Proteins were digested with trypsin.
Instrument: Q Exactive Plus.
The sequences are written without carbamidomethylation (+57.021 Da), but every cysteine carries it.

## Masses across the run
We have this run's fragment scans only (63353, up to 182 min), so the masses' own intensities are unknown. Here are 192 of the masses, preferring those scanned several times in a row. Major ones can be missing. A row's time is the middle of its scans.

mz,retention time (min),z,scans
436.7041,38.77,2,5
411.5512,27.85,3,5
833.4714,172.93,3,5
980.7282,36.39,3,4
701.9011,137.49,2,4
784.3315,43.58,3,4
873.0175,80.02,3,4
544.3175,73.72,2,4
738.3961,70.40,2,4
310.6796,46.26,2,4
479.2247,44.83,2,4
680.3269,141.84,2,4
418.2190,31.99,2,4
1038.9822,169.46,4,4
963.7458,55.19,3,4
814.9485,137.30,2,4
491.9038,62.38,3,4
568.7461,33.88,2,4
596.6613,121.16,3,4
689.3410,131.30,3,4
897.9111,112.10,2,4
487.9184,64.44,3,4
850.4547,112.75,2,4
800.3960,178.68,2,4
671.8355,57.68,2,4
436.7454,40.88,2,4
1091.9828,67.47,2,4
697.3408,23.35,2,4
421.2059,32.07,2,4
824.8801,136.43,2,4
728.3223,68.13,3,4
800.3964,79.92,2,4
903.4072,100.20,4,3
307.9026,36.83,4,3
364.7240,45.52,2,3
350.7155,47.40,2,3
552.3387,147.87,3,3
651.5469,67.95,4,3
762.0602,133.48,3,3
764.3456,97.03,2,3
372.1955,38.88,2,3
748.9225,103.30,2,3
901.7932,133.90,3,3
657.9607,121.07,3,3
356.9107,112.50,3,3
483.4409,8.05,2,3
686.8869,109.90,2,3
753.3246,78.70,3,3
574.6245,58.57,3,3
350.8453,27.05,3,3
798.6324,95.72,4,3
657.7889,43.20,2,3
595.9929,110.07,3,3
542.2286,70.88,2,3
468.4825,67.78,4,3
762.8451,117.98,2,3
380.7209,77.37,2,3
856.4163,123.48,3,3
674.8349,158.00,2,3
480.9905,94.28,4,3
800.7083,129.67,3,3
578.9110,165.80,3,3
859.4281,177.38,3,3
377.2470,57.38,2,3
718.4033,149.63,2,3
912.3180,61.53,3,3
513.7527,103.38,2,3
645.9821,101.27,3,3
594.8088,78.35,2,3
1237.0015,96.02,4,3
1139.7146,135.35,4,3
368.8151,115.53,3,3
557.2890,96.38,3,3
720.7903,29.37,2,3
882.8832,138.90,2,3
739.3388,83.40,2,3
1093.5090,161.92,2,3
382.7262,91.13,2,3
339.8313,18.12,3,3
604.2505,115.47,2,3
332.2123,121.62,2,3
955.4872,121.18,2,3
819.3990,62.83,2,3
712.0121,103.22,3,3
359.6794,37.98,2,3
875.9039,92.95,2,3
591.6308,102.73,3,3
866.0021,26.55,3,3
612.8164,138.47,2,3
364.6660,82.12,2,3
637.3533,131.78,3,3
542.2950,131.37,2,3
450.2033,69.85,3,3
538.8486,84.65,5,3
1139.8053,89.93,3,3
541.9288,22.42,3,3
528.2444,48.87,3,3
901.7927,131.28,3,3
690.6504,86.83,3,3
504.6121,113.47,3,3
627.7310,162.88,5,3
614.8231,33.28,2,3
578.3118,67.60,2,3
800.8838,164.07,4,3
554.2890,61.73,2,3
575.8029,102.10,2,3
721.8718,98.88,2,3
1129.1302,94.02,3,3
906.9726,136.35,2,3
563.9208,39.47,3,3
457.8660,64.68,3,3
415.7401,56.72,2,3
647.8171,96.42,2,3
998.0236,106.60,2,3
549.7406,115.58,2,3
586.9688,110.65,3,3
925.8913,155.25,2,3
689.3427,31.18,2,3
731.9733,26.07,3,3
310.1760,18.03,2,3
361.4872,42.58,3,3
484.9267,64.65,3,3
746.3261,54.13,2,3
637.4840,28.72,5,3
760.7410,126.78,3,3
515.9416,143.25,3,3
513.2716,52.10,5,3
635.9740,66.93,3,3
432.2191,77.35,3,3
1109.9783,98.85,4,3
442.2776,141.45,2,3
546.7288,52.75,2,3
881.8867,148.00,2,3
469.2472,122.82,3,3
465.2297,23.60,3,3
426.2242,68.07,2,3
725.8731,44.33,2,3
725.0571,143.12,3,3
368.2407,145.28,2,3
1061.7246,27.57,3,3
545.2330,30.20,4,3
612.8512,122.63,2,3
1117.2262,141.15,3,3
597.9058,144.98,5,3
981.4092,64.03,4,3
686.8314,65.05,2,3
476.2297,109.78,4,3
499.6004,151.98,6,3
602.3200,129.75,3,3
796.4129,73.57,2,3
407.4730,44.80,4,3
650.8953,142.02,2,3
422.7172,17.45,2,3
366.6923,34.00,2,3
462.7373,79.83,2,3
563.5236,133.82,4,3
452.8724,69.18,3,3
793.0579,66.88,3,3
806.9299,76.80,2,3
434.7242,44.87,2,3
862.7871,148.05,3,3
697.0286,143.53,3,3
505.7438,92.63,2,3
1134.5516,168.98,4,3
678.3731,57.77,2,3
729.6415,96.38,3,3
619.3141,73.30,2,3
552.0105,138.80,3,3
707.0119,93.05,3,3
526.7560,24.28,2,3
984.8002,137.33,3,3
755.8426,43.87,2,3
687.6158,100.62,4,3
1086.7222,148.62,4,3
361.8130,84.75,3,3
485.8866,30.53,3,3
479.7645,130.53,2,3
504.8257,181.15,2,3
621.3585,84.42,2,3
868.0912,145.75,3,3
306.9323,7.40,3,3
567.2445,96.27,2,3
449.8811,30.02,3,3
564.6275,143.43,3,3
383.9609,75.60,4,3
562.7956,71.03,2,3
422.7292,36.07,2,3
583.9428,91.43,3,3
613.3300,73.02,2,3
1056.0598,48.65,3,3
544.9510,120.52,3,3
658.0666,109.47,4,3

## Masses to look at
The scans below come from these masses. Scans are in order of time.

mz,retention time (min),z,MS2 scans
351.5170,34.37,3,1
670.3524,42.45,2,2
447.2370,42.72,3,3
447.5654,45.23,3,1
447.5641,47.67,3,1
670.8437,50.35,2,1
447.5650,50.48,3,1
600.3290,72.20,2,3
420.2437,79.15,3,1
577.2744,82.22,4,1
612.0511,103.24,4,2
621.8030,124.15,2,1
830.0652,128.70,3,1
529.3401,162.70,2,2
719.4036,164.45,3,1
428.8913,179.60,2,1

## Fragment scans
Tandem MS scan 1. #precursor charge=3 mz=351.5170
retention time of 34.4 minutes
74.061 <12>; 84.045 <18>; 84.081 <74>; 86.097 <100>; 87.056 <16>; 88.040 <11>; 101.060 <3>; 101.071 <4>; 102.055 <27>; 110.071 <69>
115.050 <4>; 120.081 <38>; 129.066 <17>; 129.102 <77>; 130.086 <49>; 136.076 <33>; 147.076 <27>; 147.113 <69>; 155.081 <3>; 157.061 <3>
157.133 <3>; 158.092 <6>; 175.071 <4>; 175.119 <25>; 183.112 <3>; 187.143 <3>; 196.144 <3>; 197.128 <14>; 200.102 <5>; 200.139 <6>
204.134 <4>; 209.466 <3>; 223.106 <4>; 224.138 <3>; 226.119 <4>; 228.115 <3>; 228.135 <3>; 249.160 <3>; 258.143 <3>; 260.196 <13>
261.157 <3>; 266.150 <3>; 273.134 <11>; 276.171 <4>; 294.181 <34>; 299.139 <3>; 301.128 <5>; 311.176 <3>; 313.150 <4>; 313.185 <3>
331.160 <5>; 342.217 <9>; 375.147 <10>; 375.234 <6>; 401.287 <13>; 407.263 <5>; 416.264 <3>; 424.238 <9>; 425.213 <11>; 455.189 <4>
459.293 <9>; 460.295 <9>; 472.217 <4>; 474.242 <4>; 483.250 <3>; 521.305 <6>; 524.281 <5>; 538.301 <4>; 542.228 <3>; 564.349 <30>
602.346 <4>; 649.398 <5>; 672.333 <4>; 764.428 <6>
Proposed peptide: SSNDKNIFK, probability 99%
Interpreted peaks:
86.097	imm(L/I)
129.102	y1-18
84.081	imm(K-17)
147.113	y1
130.086	y1-17
120.081	imm(F)
294.181	y2
147.076	a2
87.056	imm(N)
74.061	y1(2+)
88.040	imm(D)
521.305	y4
764.428	y6
407.263	y3
649.398	y5
204.134	y3(2+)
276.171	y2-18
175.071	b2
472.217	internal NDKN
483.250	y8(2+)
261.157	y4(2+)
157.061	b2-18

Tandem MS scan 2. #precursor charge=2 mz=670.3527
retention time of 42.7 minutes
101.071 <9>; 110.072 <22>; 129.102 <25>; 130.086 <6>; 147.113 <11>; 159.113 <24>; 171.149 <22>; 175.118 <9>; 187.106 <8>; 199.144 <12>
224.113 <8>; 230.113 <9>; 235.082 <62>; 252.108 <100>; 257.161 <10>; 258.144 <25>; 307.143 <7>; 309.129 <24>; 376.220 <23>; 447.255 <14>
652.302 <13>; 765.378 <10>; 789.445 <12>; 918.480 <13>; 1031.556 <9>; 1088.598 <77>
Proposed peptide: NHGLETLQATQK, probability 99%
Interpreted peaks:
252.108	b2
1088.598	y10
235.082	b2-17
258.144	y2-17
129.102	y1-18
309.129	b3
376.220	y3
110.072	imm(H)
447.255	y4
918.480	y8
652.302	b6
789.445	y7
147.113	y1
765.378	b7
257.161	y2-18
101.071	imm(Q)
230.113	internal TQ
1031.556	y9
224.113	a2
130.086	y1-17

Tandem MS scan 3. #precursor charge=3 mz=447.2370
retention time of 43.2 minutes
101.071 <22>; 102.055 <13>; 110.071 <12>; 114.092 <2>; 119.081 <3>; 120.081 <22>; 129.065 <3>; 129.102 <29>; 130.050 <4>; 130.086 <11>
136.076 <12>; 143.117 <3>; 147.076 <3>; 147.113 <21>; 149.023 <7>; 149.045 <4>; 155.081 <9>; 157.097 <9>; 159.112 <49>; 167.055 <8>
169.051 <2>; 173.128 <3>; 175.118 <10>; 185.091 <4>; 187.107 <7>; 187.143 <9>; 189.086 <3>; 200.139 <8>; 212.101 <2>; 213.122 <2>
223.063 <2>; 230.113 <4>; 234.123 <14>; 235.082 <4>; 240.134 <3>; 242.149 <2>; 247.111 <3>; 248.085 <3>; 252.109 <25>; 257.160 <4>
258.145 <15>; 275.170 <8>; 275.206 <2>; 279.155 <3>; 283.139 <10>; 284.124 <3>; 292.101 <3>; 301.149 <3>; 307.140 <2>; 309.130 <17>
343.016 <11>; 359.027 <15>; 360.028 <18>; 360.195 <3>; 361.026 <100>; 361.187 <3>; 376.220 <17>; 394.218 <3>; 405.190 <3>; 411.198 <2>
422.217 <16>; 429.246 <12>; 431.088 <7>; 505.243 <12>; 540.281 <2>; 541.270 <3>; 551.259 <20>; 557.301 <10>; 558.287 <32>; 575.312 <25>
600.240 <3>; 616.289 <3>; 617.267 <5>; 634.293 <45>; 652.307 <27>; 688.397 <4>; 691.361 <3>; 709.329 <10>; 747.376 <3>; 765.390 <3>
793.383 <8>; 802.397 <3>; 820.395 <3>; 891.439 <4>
The same neutral mass as scan 2, at another charge. Recurring here: scan 2's b2, b3, b6, b7, y1 and y3.
Proposed peptide: NHGLETLQATQK, probability 99%
Interpreted peaks:
634.293	b6-18
558.287	y5-17
129.102	y1-18
652.307	b6
252.109	b2
575.312	y5
101.071	imm(Q)
147.113	y1
551.259	b5
376.220	y3
309.130	b3
422.217	b4
258.145	y2-17
102.055	imm(E)
429.246	y4-18
110.071	imm(H)
130.086	y1-17
283.139	internal QAT-18
557.301	y5-18
275.170	y2
257.160	y2-18
235.082	b2-17
688.397	y6
292.101	b3-17
301.149	internal QAT
394.218	a4
405.190	b4-17
765.390	b7
747.376	b7-18
279.155	y5-18(2+)

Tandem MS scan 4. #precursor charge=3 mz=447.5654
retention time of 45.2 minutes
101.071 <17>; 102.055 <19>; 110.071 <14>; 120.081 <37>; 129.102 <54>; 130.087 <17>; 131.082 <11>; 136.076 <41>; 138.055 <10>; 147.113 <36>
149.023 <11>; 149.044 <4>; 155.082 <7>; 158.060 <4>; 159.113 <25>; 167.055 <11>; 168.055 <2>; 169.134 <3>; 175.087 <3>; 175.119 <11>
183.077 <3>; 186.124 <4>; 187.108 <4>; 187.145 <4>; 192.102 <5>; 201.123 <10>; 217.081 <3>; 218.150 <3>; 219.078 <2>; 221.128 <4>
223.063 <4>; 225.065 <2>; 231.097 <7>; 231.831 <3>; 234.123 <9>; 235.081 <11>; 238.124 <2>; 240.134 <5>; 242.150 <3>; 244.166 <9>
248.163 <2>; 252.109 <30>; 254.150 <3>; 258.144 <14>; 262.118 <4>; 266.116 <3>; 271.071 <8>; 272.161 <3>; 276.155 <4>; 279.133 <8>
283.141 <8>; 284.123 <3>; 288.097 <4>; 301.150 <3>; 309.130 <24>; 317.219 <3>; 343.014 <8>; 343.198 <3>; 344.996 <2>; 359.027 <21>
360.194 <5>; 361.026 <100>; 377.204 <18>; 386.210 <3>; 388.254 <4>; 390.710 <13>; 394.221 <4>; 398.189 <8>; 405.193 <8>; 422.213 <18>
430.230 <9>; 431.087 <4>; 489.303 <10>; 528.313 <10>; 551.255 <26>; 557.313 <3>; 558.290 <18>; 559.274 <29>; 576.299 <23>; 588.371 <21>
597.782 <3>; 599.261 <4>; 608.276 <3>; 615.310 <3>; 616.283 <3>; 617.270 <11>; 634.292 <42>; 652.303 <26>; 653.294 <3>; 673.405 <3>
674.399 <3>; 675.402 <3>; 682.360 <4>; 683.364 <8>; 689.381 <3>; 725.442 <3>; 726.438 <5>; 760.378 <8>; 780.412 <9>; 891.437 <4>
Relative to scan 2, this peptide measures about 0.98 Da heavier. Recurring here: scan 2's b2, b3, b6 and y1. Moved by the same mass: that scan's y3 to 377.204.
Proposed peptide: NHGLETLQATQ[+0.9840]K, probability 99%
Interpreted peaks:
129.102	y1-18
634.292	b6-18
147.113	y1
252.109	b2
559.274	y5-17
551.255	b5
652.303	b6
309.130	b3
576.299	y5
102.055	imm(E)
558.290	y5-18
422.213	b4
377.204	y3
101.071	imm(Q)
130.087	y1-17
258.144	y2-18
110.071	imm(H)
235.081	b2-17
430.230	y4-18
283.141	internal QAT-18
405.193	b4-17
276.155	y2
394.221	a4
689.381	y6
343.198	internal TLQ
301.150	internal QAT

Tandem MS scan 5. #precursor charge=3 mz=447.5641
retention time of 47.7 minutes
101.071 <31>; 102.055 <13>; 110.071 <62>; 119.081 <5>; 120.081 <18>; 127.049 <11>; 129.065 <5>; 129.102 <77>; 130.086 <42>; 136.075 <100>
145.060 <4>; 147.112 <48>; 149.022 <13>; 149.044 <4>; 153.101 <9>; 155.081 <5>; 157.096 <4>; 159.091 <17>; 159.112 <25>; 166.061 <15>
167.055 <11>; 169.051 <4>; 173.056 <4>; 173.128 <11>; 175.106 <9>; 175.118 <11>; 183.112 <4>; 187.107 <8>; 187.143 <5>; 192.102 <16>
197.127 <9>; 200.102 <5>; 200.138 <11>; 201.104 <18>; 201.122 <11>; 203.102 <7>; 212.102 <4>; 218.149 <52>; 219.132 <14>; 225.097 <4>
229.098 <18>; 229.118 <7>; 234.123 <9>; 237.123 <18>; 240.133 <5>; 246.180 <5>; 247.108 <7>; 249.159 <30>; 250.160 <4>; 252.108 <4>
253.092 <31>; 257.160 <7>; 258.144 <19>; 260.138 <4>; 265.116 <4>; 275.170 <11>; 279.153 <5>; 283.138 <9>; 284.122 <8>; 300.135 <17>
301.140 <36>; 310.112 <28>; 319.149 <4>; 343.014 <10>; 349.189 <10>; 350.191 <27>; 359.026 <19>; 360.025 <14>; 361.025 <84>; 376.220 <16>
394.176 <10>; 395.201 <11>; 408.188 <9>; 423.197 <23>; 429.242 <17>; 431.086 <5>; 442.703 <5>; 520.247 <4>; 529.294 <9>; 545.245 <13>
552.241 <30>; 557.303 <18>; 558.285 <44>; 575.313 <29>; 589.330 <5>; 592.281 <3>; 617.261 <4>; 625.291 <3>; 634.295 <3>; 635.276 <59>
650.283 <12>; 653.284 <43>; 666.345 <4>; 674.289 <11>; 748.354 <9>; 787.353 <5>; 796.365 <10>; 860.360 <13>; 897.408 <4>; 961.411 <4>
Relative to scan 2, this peptide measures about 0.98 Da heavier. Recurring here: that scan's y1 and y3. Moved by the same mass: that scan's b2 to 253.092, b3 to 310.112, b6 to 653.284.
Proposed peptide: N[+0.9840]HGLETLQATQK, probability 99%
Interpreted peaks:
129.102	y1-18
110.071	imm(H)
635.276	b6-18
147.112	y1
558.285	y5-17
653.284	b6
130.086	y1-17
253.092	b2
101.071	imm(Q)
552.241	b5
575.313	y5
310.112	b3
423.197	b4
258.144	y2-17
557.303	y5-18
429.242	y4-18
376.220	y3
102.055	imm(E)
275.170	y2
127.049	b2(2+)
395.201	a4
748.354	b7-18
257.160	y2-18
279.153	y5-18(2+)
212.102	b4(2+)
225.097	a2
625.291	a6

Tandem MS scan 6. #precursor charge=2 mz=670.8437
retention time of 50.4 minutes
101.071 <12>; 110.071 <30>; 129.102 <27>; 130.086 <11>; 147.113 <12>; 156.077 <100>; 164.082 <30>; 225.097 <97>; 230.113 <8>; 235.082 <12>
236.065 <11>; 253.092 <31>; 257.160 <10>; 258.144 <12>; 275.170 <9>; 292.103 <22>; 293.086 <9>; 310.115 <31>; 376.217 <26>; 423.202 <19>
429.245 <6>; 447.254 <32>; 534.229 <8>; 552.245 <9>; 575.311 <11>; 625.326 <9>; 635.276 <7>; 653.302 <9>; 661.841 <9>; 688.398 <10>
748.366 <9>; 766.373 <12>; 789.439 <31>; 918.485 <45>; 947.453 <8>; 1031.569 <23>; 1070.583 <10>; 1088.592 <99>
Same neutral mass as scan 5, in a different charge state, but 3 min later. The peaks in common include that scan's b2, b3, b4, b5, y1, y2, y3 and y5.
Proposed peptide: N[+0.9840]HGLETLQATQK, probability 99%
Interpreted peaks:
1088.592	y10
225.097	a2
918.485	y8
447.254	y4
789.439	y7
253.092	b2
310.115	b3
110.071	imm(H)
129.102	y1-18
376.217	y3
1031.569	y9
292.103	b3-18
423.202	b4
258.144	y2-17
147.113	y1
101.071	imm(Q)
766.373	b7
235.082	b2-18
130.086	y1-17
575.311	y5
236.065	b2-17
257.160	y2-18
1070.583	y10-18
688.398	y6
748.366	b7-18
275.170	y2
552.245	b5
661.841	p-18(2+)
293.086	b3-17
947.453	b9-18
534.229	b5-18
230.113	internal TQ
635.276	b6-18
429.245	y4-18

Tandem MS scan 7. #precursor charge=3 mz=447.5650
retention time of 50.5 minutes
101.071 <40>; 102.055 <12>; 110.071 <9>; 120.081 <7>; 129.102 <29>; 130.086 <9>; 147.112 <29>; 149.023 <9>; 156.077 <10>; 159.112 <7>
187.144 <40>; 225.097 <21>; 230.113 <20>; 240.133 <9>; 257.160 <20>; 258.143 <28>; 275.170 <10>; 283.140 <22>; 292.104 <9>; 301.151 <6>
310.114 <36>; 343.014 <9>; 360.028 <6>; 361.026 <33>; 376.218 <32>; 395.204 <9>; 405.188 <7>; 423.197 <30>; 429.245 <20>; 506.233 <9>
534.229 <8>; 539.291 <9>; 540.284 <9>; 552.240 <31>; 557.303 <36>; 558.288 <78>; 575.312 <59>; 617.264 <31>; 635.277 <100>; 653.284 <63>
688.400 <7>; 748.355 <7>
The same neutral mass as scan 6, in a different charge state and at about the same time. Recurring here: scan 6's b3, b4, b5, y1, y2, y3, y5 and y6.
Proposed peptide: N[+0.9840]HGLETLQATQK, probability 98%
Interpreted peaks:
635.277	b6-18
558.288	y5-17
653.284	b6
575.312	y5
101.071	imm(Q)
557.303	y5-18
310.114	b3
376.218	y3
552.240	b5
423.197	b4
129.102	y1-18
147.112	y1
258.143	y2-17
283.140	internal QAT-18
225.097	a2
257.160	y2-18
429.245	y4-18
230.113	internal TQ
102.055	imm(E)
275.170	y2
110.071	imm(H)
292.104	b3-18
395.204	a4
130.086	y1-17
534.229	b5-18
748.355	b7-18
688.400	y6
405.188	b4-18
301.151	internal QAT

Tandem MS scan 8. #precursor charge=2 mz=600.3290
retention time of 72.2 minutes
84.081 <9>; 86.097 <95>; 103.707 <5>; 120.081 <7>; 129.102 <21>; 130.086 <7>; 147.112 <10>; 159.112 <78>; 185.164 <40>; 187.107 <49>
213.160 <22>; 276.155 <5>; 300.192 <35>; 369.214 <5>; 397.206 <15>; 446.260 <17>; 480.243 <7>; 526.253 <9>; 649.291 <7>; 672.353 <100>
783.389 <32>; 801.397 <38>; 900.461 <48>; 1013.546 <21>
Proposed peptide: SVIVEPEGIEK, probability 99%
Interpreted peaks:
672.353	y6
86.097	imm(L/I)
159.112	a2
187.107	b2
900.461	y8
185.164	internal VI-28
801.397	y7
300.192	b3
783.389	y7-18
213.160	internal VI
1013.546	y9
129.102	y1-18
446.260	y4
397.206	internal PEGI
147.112	y1
84.081	imm(K-17)
526.253	internal PEGIE
130.086	y1-17
276.155	y2

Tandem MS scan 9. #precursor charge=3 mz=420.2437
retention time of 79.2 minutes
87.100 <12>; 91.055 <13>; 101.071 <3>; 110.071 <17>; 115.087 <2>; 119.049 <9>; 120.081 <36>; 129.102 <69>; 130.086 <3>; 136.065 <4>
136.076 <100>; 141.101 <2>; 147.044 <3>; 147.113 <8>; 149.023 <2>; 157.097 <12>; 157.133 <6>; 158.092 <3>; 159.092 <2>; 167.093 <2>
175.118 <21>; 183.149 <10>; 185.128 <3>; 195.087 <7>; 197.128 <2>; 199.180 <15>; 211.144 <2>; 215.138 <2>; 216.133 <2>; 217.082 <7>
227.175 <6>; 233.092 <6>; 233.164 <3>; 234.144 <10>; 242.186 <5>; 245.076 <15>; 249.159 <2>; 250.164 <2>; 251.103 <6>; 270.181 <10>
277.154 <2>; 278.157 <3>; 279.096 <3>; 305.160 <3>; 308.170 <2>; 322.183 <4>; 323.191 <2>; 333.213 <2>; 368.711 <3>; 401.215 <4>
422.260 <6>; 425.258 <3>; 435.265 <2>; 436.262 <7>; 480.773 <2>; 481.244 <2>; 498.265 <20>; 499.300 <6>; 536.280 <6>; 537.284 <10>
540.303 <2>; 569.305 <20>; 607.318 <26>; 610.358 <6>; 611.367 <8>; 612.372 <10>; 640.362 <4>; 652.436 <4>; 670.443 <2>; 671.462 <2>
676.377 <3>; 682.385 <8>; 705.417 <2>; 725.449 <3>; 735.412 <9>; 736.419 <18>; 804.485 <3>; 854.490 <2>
Proposed peptide: no confident match

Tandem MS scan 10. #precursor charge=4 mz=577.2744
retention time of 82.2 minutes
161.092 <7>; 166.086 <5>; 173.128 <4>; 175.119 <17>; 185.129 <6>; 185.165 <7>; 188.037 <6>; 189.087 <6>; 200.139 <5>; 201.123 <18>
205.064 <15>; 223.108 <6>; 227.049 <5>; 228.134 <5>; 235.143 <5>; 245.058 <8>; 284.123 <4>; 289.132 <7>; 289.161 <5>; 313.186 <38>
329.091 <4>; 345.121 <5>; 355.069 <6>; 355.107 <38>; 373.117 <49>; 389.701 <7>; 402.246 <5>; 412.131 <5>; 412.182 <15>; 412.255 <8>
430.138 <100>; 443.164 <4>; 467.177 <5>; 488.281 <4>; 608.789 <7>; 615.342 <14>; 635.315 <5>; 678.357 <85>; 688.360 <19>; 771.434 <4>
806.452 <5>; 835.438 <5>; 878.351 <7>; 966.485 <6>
Proposed peptide: TSYDPGEQIVYSCKPGYVSR, probability 90%
Interpreted peaks:
678.357	y6
175.119	y1
412.182	internal PGEQ
878.351	b8
608.789	y10(2+)
161.092	a2
966.485	y8
189.087	b2
467.177	b4
806.452	y7
284.123	internal PGE

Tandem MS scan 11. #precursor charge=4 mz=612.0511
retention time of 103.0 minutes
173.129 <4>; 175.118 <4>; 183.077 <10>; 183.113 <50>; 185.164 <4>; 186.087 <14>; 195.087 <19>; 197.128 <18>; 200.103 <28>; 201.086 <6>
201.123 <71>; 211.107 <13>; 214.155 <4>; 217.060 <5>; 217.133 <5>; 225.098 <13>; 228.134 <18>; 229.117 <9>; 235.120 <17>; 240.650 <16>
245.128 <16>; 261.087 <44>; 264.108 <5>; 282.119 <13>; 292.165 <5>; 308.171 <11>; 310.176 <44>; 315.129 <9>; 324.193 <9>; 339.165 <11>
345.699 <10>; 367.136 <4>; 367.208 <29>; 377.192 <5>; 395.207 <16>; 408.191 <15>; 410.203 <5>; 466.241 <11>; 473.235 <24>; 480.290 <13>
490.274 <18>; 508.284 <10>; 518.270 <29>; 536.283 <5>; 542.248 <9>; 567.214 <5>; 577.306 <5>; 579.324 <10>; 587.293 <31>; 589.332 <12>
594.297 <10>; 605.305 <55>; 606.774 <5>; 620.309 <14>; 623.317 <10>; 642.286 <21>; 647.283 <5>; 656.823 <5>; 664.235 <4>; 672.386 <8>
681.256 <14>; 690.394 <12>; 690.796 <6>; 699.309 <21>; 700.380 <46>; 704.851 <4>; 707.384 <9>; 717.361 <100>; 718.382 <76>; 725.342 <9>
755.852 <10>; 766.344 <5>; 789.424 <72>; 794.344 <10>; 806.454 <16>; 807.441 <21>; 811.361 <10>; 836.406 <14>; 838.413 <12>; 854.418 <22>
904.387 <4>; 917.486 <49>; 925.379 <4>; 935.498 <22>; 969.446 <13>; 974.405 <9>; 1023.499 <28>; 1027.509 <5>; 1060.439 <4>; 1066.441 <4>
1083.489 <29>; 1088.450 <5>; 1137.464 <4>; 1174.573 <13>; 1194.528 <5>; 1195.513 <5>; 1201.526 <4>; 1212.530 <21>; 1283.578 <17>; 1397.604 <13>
Proposed peptide: EVLGHSIAQLNAENDHPFYYK, probability 99%
Interpreted peaks:
717.361	y5
718.382	b7-18
789.424	b8-18
201.123	a2
605.305	b6-18
917.486	b9-18
310.176	y2
1083.489	y8
518.270	b5-18
200.103	internal AQ
473.235	y3
854.418	y6
935.498	b9
642.286	y10(2+)
807.441	b8
1212.530	y9
699.309	y11(2+)
195.087	internal GH
228.134	internal LN
235.120	internal HP
1283.578	y10
245.128	internal PF
408.191	internal PFY
186.087	internal NA
620.309	y4
969.446	y7
211.107	b2-18
282.119	internal GHS
225.098	internal HS
1397.604	y11
308.171	internal LGH
811.361	y13-17(2+)
755.852	y12(2+)
183.077	internal AE-18
623.317	b6
508.284	a5
542.248	y8(2+)
315.129	internal NAE
229.117	b2
324.193	b3-18
201.086	internal AE
690.796	y11-17(2+)
292.165	y2-18
1195.513	y9-17
217.133	internal PF-28
1194.528	y9-18
606.774	y9(2+)
264.108	internal GHS-18
536.283	b5
367.136	internal NDH

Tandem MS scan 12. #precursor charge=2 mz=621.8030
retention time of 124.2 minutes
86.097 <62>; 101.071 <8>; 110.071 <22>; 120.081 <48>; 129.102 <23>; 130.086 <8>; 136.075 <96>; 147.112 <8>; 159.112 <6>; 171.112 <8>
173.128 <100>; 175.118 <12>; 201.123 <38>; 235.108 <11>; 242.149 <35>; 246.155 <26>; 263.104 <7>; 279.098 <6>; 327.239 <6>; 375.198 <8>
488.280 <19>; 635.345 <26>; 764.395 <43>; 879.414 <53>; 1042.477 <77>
Proposed peptide: SLYDEFLEAR, probability 99%
Interpreted peaks:
173.128	a2
136.075	imm(Y)
1042.477	y8
86.097	imm(L/I)
879.414	y7
120.081	imm(F)
764.395	y6
201.123	b2
635.345	y5
246.155	y2
488.280	y4
175.118	y1
375.198	y3
279.098	internal YD

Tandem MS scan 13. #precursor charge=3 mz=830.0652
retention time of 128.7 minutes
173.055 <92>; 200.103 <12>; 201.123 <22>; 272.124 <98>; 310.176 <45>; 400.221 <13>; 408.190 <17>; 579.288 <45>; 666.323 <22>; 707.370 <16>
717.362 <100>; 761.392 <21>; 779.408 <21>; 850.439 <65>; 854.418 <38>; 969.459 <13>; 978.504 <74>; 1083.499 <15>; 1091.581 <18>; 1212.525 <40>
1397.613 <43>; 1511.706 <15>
Relative to scan 11, this peptide measures about 43.00 Da heavier. The peaks in common include scan 11's y2, y5, y6, y7, y8, y9 and y11. Moved by the same mass: that scan's b2 to 272.124, b5 to 579.288, b6 to 666.323, b8 to 850.439, b9 to 978.504.
Proposed peptide: [+43.0058]-EVLGHSIAQLNAENDHPFYYK, probability 90%
Interpreted peaks:
717.362	y5
272.124	b2
173.055	b1
978.504	b9
850.439	b8
310.176	y2
579.288	b5
1397.613	y11
1212.525	y9
854.418	y6
666.323	b6
201.123	internal SI
761.392	b7-18
779.408	b7
1091.581	b10
408.190	internal PFY
1083.499	y8
400.221	internal SIAQ
969.459	y7
200.103	internal AQ

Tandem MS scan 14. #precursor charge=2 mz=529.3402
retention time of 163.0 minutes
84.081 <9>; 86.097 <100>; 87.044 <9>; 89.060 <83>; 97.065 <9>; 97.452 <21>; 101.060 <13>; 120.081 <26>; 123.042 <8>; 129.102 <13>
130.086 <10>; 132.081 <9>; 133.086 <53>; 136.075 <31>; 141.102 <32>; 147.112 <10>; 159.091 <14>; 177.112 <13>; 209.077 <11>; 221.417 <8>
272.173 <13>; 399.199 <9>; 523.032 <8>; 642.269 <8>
Proposed peptide: none found

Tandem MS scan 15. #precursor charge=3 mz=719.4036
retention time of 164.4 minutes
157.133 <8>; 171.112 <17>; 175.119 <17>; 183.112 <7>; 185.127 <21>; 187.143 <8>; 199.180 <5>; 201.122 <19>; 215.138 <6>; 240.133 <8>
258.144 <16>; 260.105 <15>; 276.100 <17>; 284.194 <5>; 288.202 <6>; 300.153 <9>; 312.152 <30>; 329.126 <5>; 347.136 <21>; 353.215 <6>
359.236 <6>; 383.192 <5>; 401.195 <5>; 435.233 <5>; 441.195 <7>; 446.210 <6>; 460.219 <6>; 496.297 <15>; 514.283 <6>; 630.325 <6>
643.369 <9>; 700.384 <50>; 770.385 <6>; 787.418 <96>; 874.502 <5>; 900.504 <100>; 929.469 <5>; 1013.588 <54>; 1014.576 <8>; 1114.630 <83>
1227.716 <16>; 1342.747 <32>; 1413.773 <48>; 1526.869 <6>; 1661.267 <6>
Proposed peptide: LGLSGMAIADITLLSGFHALR, probability 99%
Interpreted peaks:
900.504	y8
787.418	y7
1114.630	y10
1013.588	y9
700.384	y6
1413.773	y13
1342.747	y12
347.136	internal SGMA
185.127	internal AI
201.122	internal LS
276.100	internal SGM
171.112	b2
175.119	y1
1227.716	y11
258.144	internal GLS
496.297	y4
260.105	internal GMA
643.369	y5
300.153	internal IAD
157.133	internal AI-28
240.133	internal GLS-18
187.143	internal IT-28
183.112	internal LS-18
215.138	internal IT
1526.869	y14
288.202	y2
353.215	b4-18
770.385	y7-17
359.236	y3
630.325	b7
284.194	b3
929.469	b10

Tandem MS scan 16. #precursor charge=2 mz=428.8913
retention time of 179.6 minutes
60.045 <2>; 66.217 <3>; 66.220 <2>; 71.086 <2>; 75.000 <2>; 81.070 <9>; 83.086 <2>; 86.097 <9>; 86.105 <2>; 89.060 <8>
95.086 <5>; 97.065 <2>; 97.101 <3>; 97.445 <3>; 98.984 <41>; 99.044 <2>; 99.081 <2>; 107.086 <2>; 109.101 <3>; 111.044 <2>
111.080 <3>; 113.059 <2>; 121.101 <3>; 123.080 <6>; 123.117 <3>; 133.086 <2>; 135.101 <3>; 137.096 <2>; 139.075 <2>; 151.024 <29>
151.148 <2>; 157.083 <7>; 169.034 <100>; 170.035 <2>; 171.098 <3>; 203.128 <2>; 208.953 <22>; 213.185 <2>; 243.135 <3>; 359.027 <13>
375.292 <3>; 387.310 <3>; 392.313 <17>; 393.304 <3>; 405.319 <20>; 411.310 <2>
Proposed peptide: unidentified

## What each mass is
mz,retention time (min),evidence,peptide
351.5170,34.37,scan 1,SSNDKNIFK
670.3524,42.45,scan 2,NHGLETLQATQK
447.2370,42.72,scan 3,NHGLETLQATQK
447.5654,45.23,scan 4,NHGLETLQATQ[+0.9840]K
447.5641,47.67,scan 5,N[+0.9840]HGLETLQATQK
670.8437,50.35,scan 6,N[+0.9840]HGLETLQATQK
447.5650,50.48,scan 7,N[+0.9840]HGLETLQATQK
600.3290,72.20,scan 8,SVIVEPEGIEK
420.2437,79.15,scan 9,unassigned
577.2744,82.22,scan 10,TSYDPGEQIVYSCKPGYVSR
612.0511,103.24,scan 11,EVLGHSIAQLNAENDHPFYYK
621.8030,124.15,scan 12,SLYDEFLEAR
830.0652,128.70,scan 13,[+43.0058]-EVLGHSIAQLNAENDHPFYYK
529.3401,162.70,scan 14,unassigned
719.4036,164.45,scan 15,LGLSGMAIADITLLSGFHALR
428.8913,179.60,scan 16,unassigned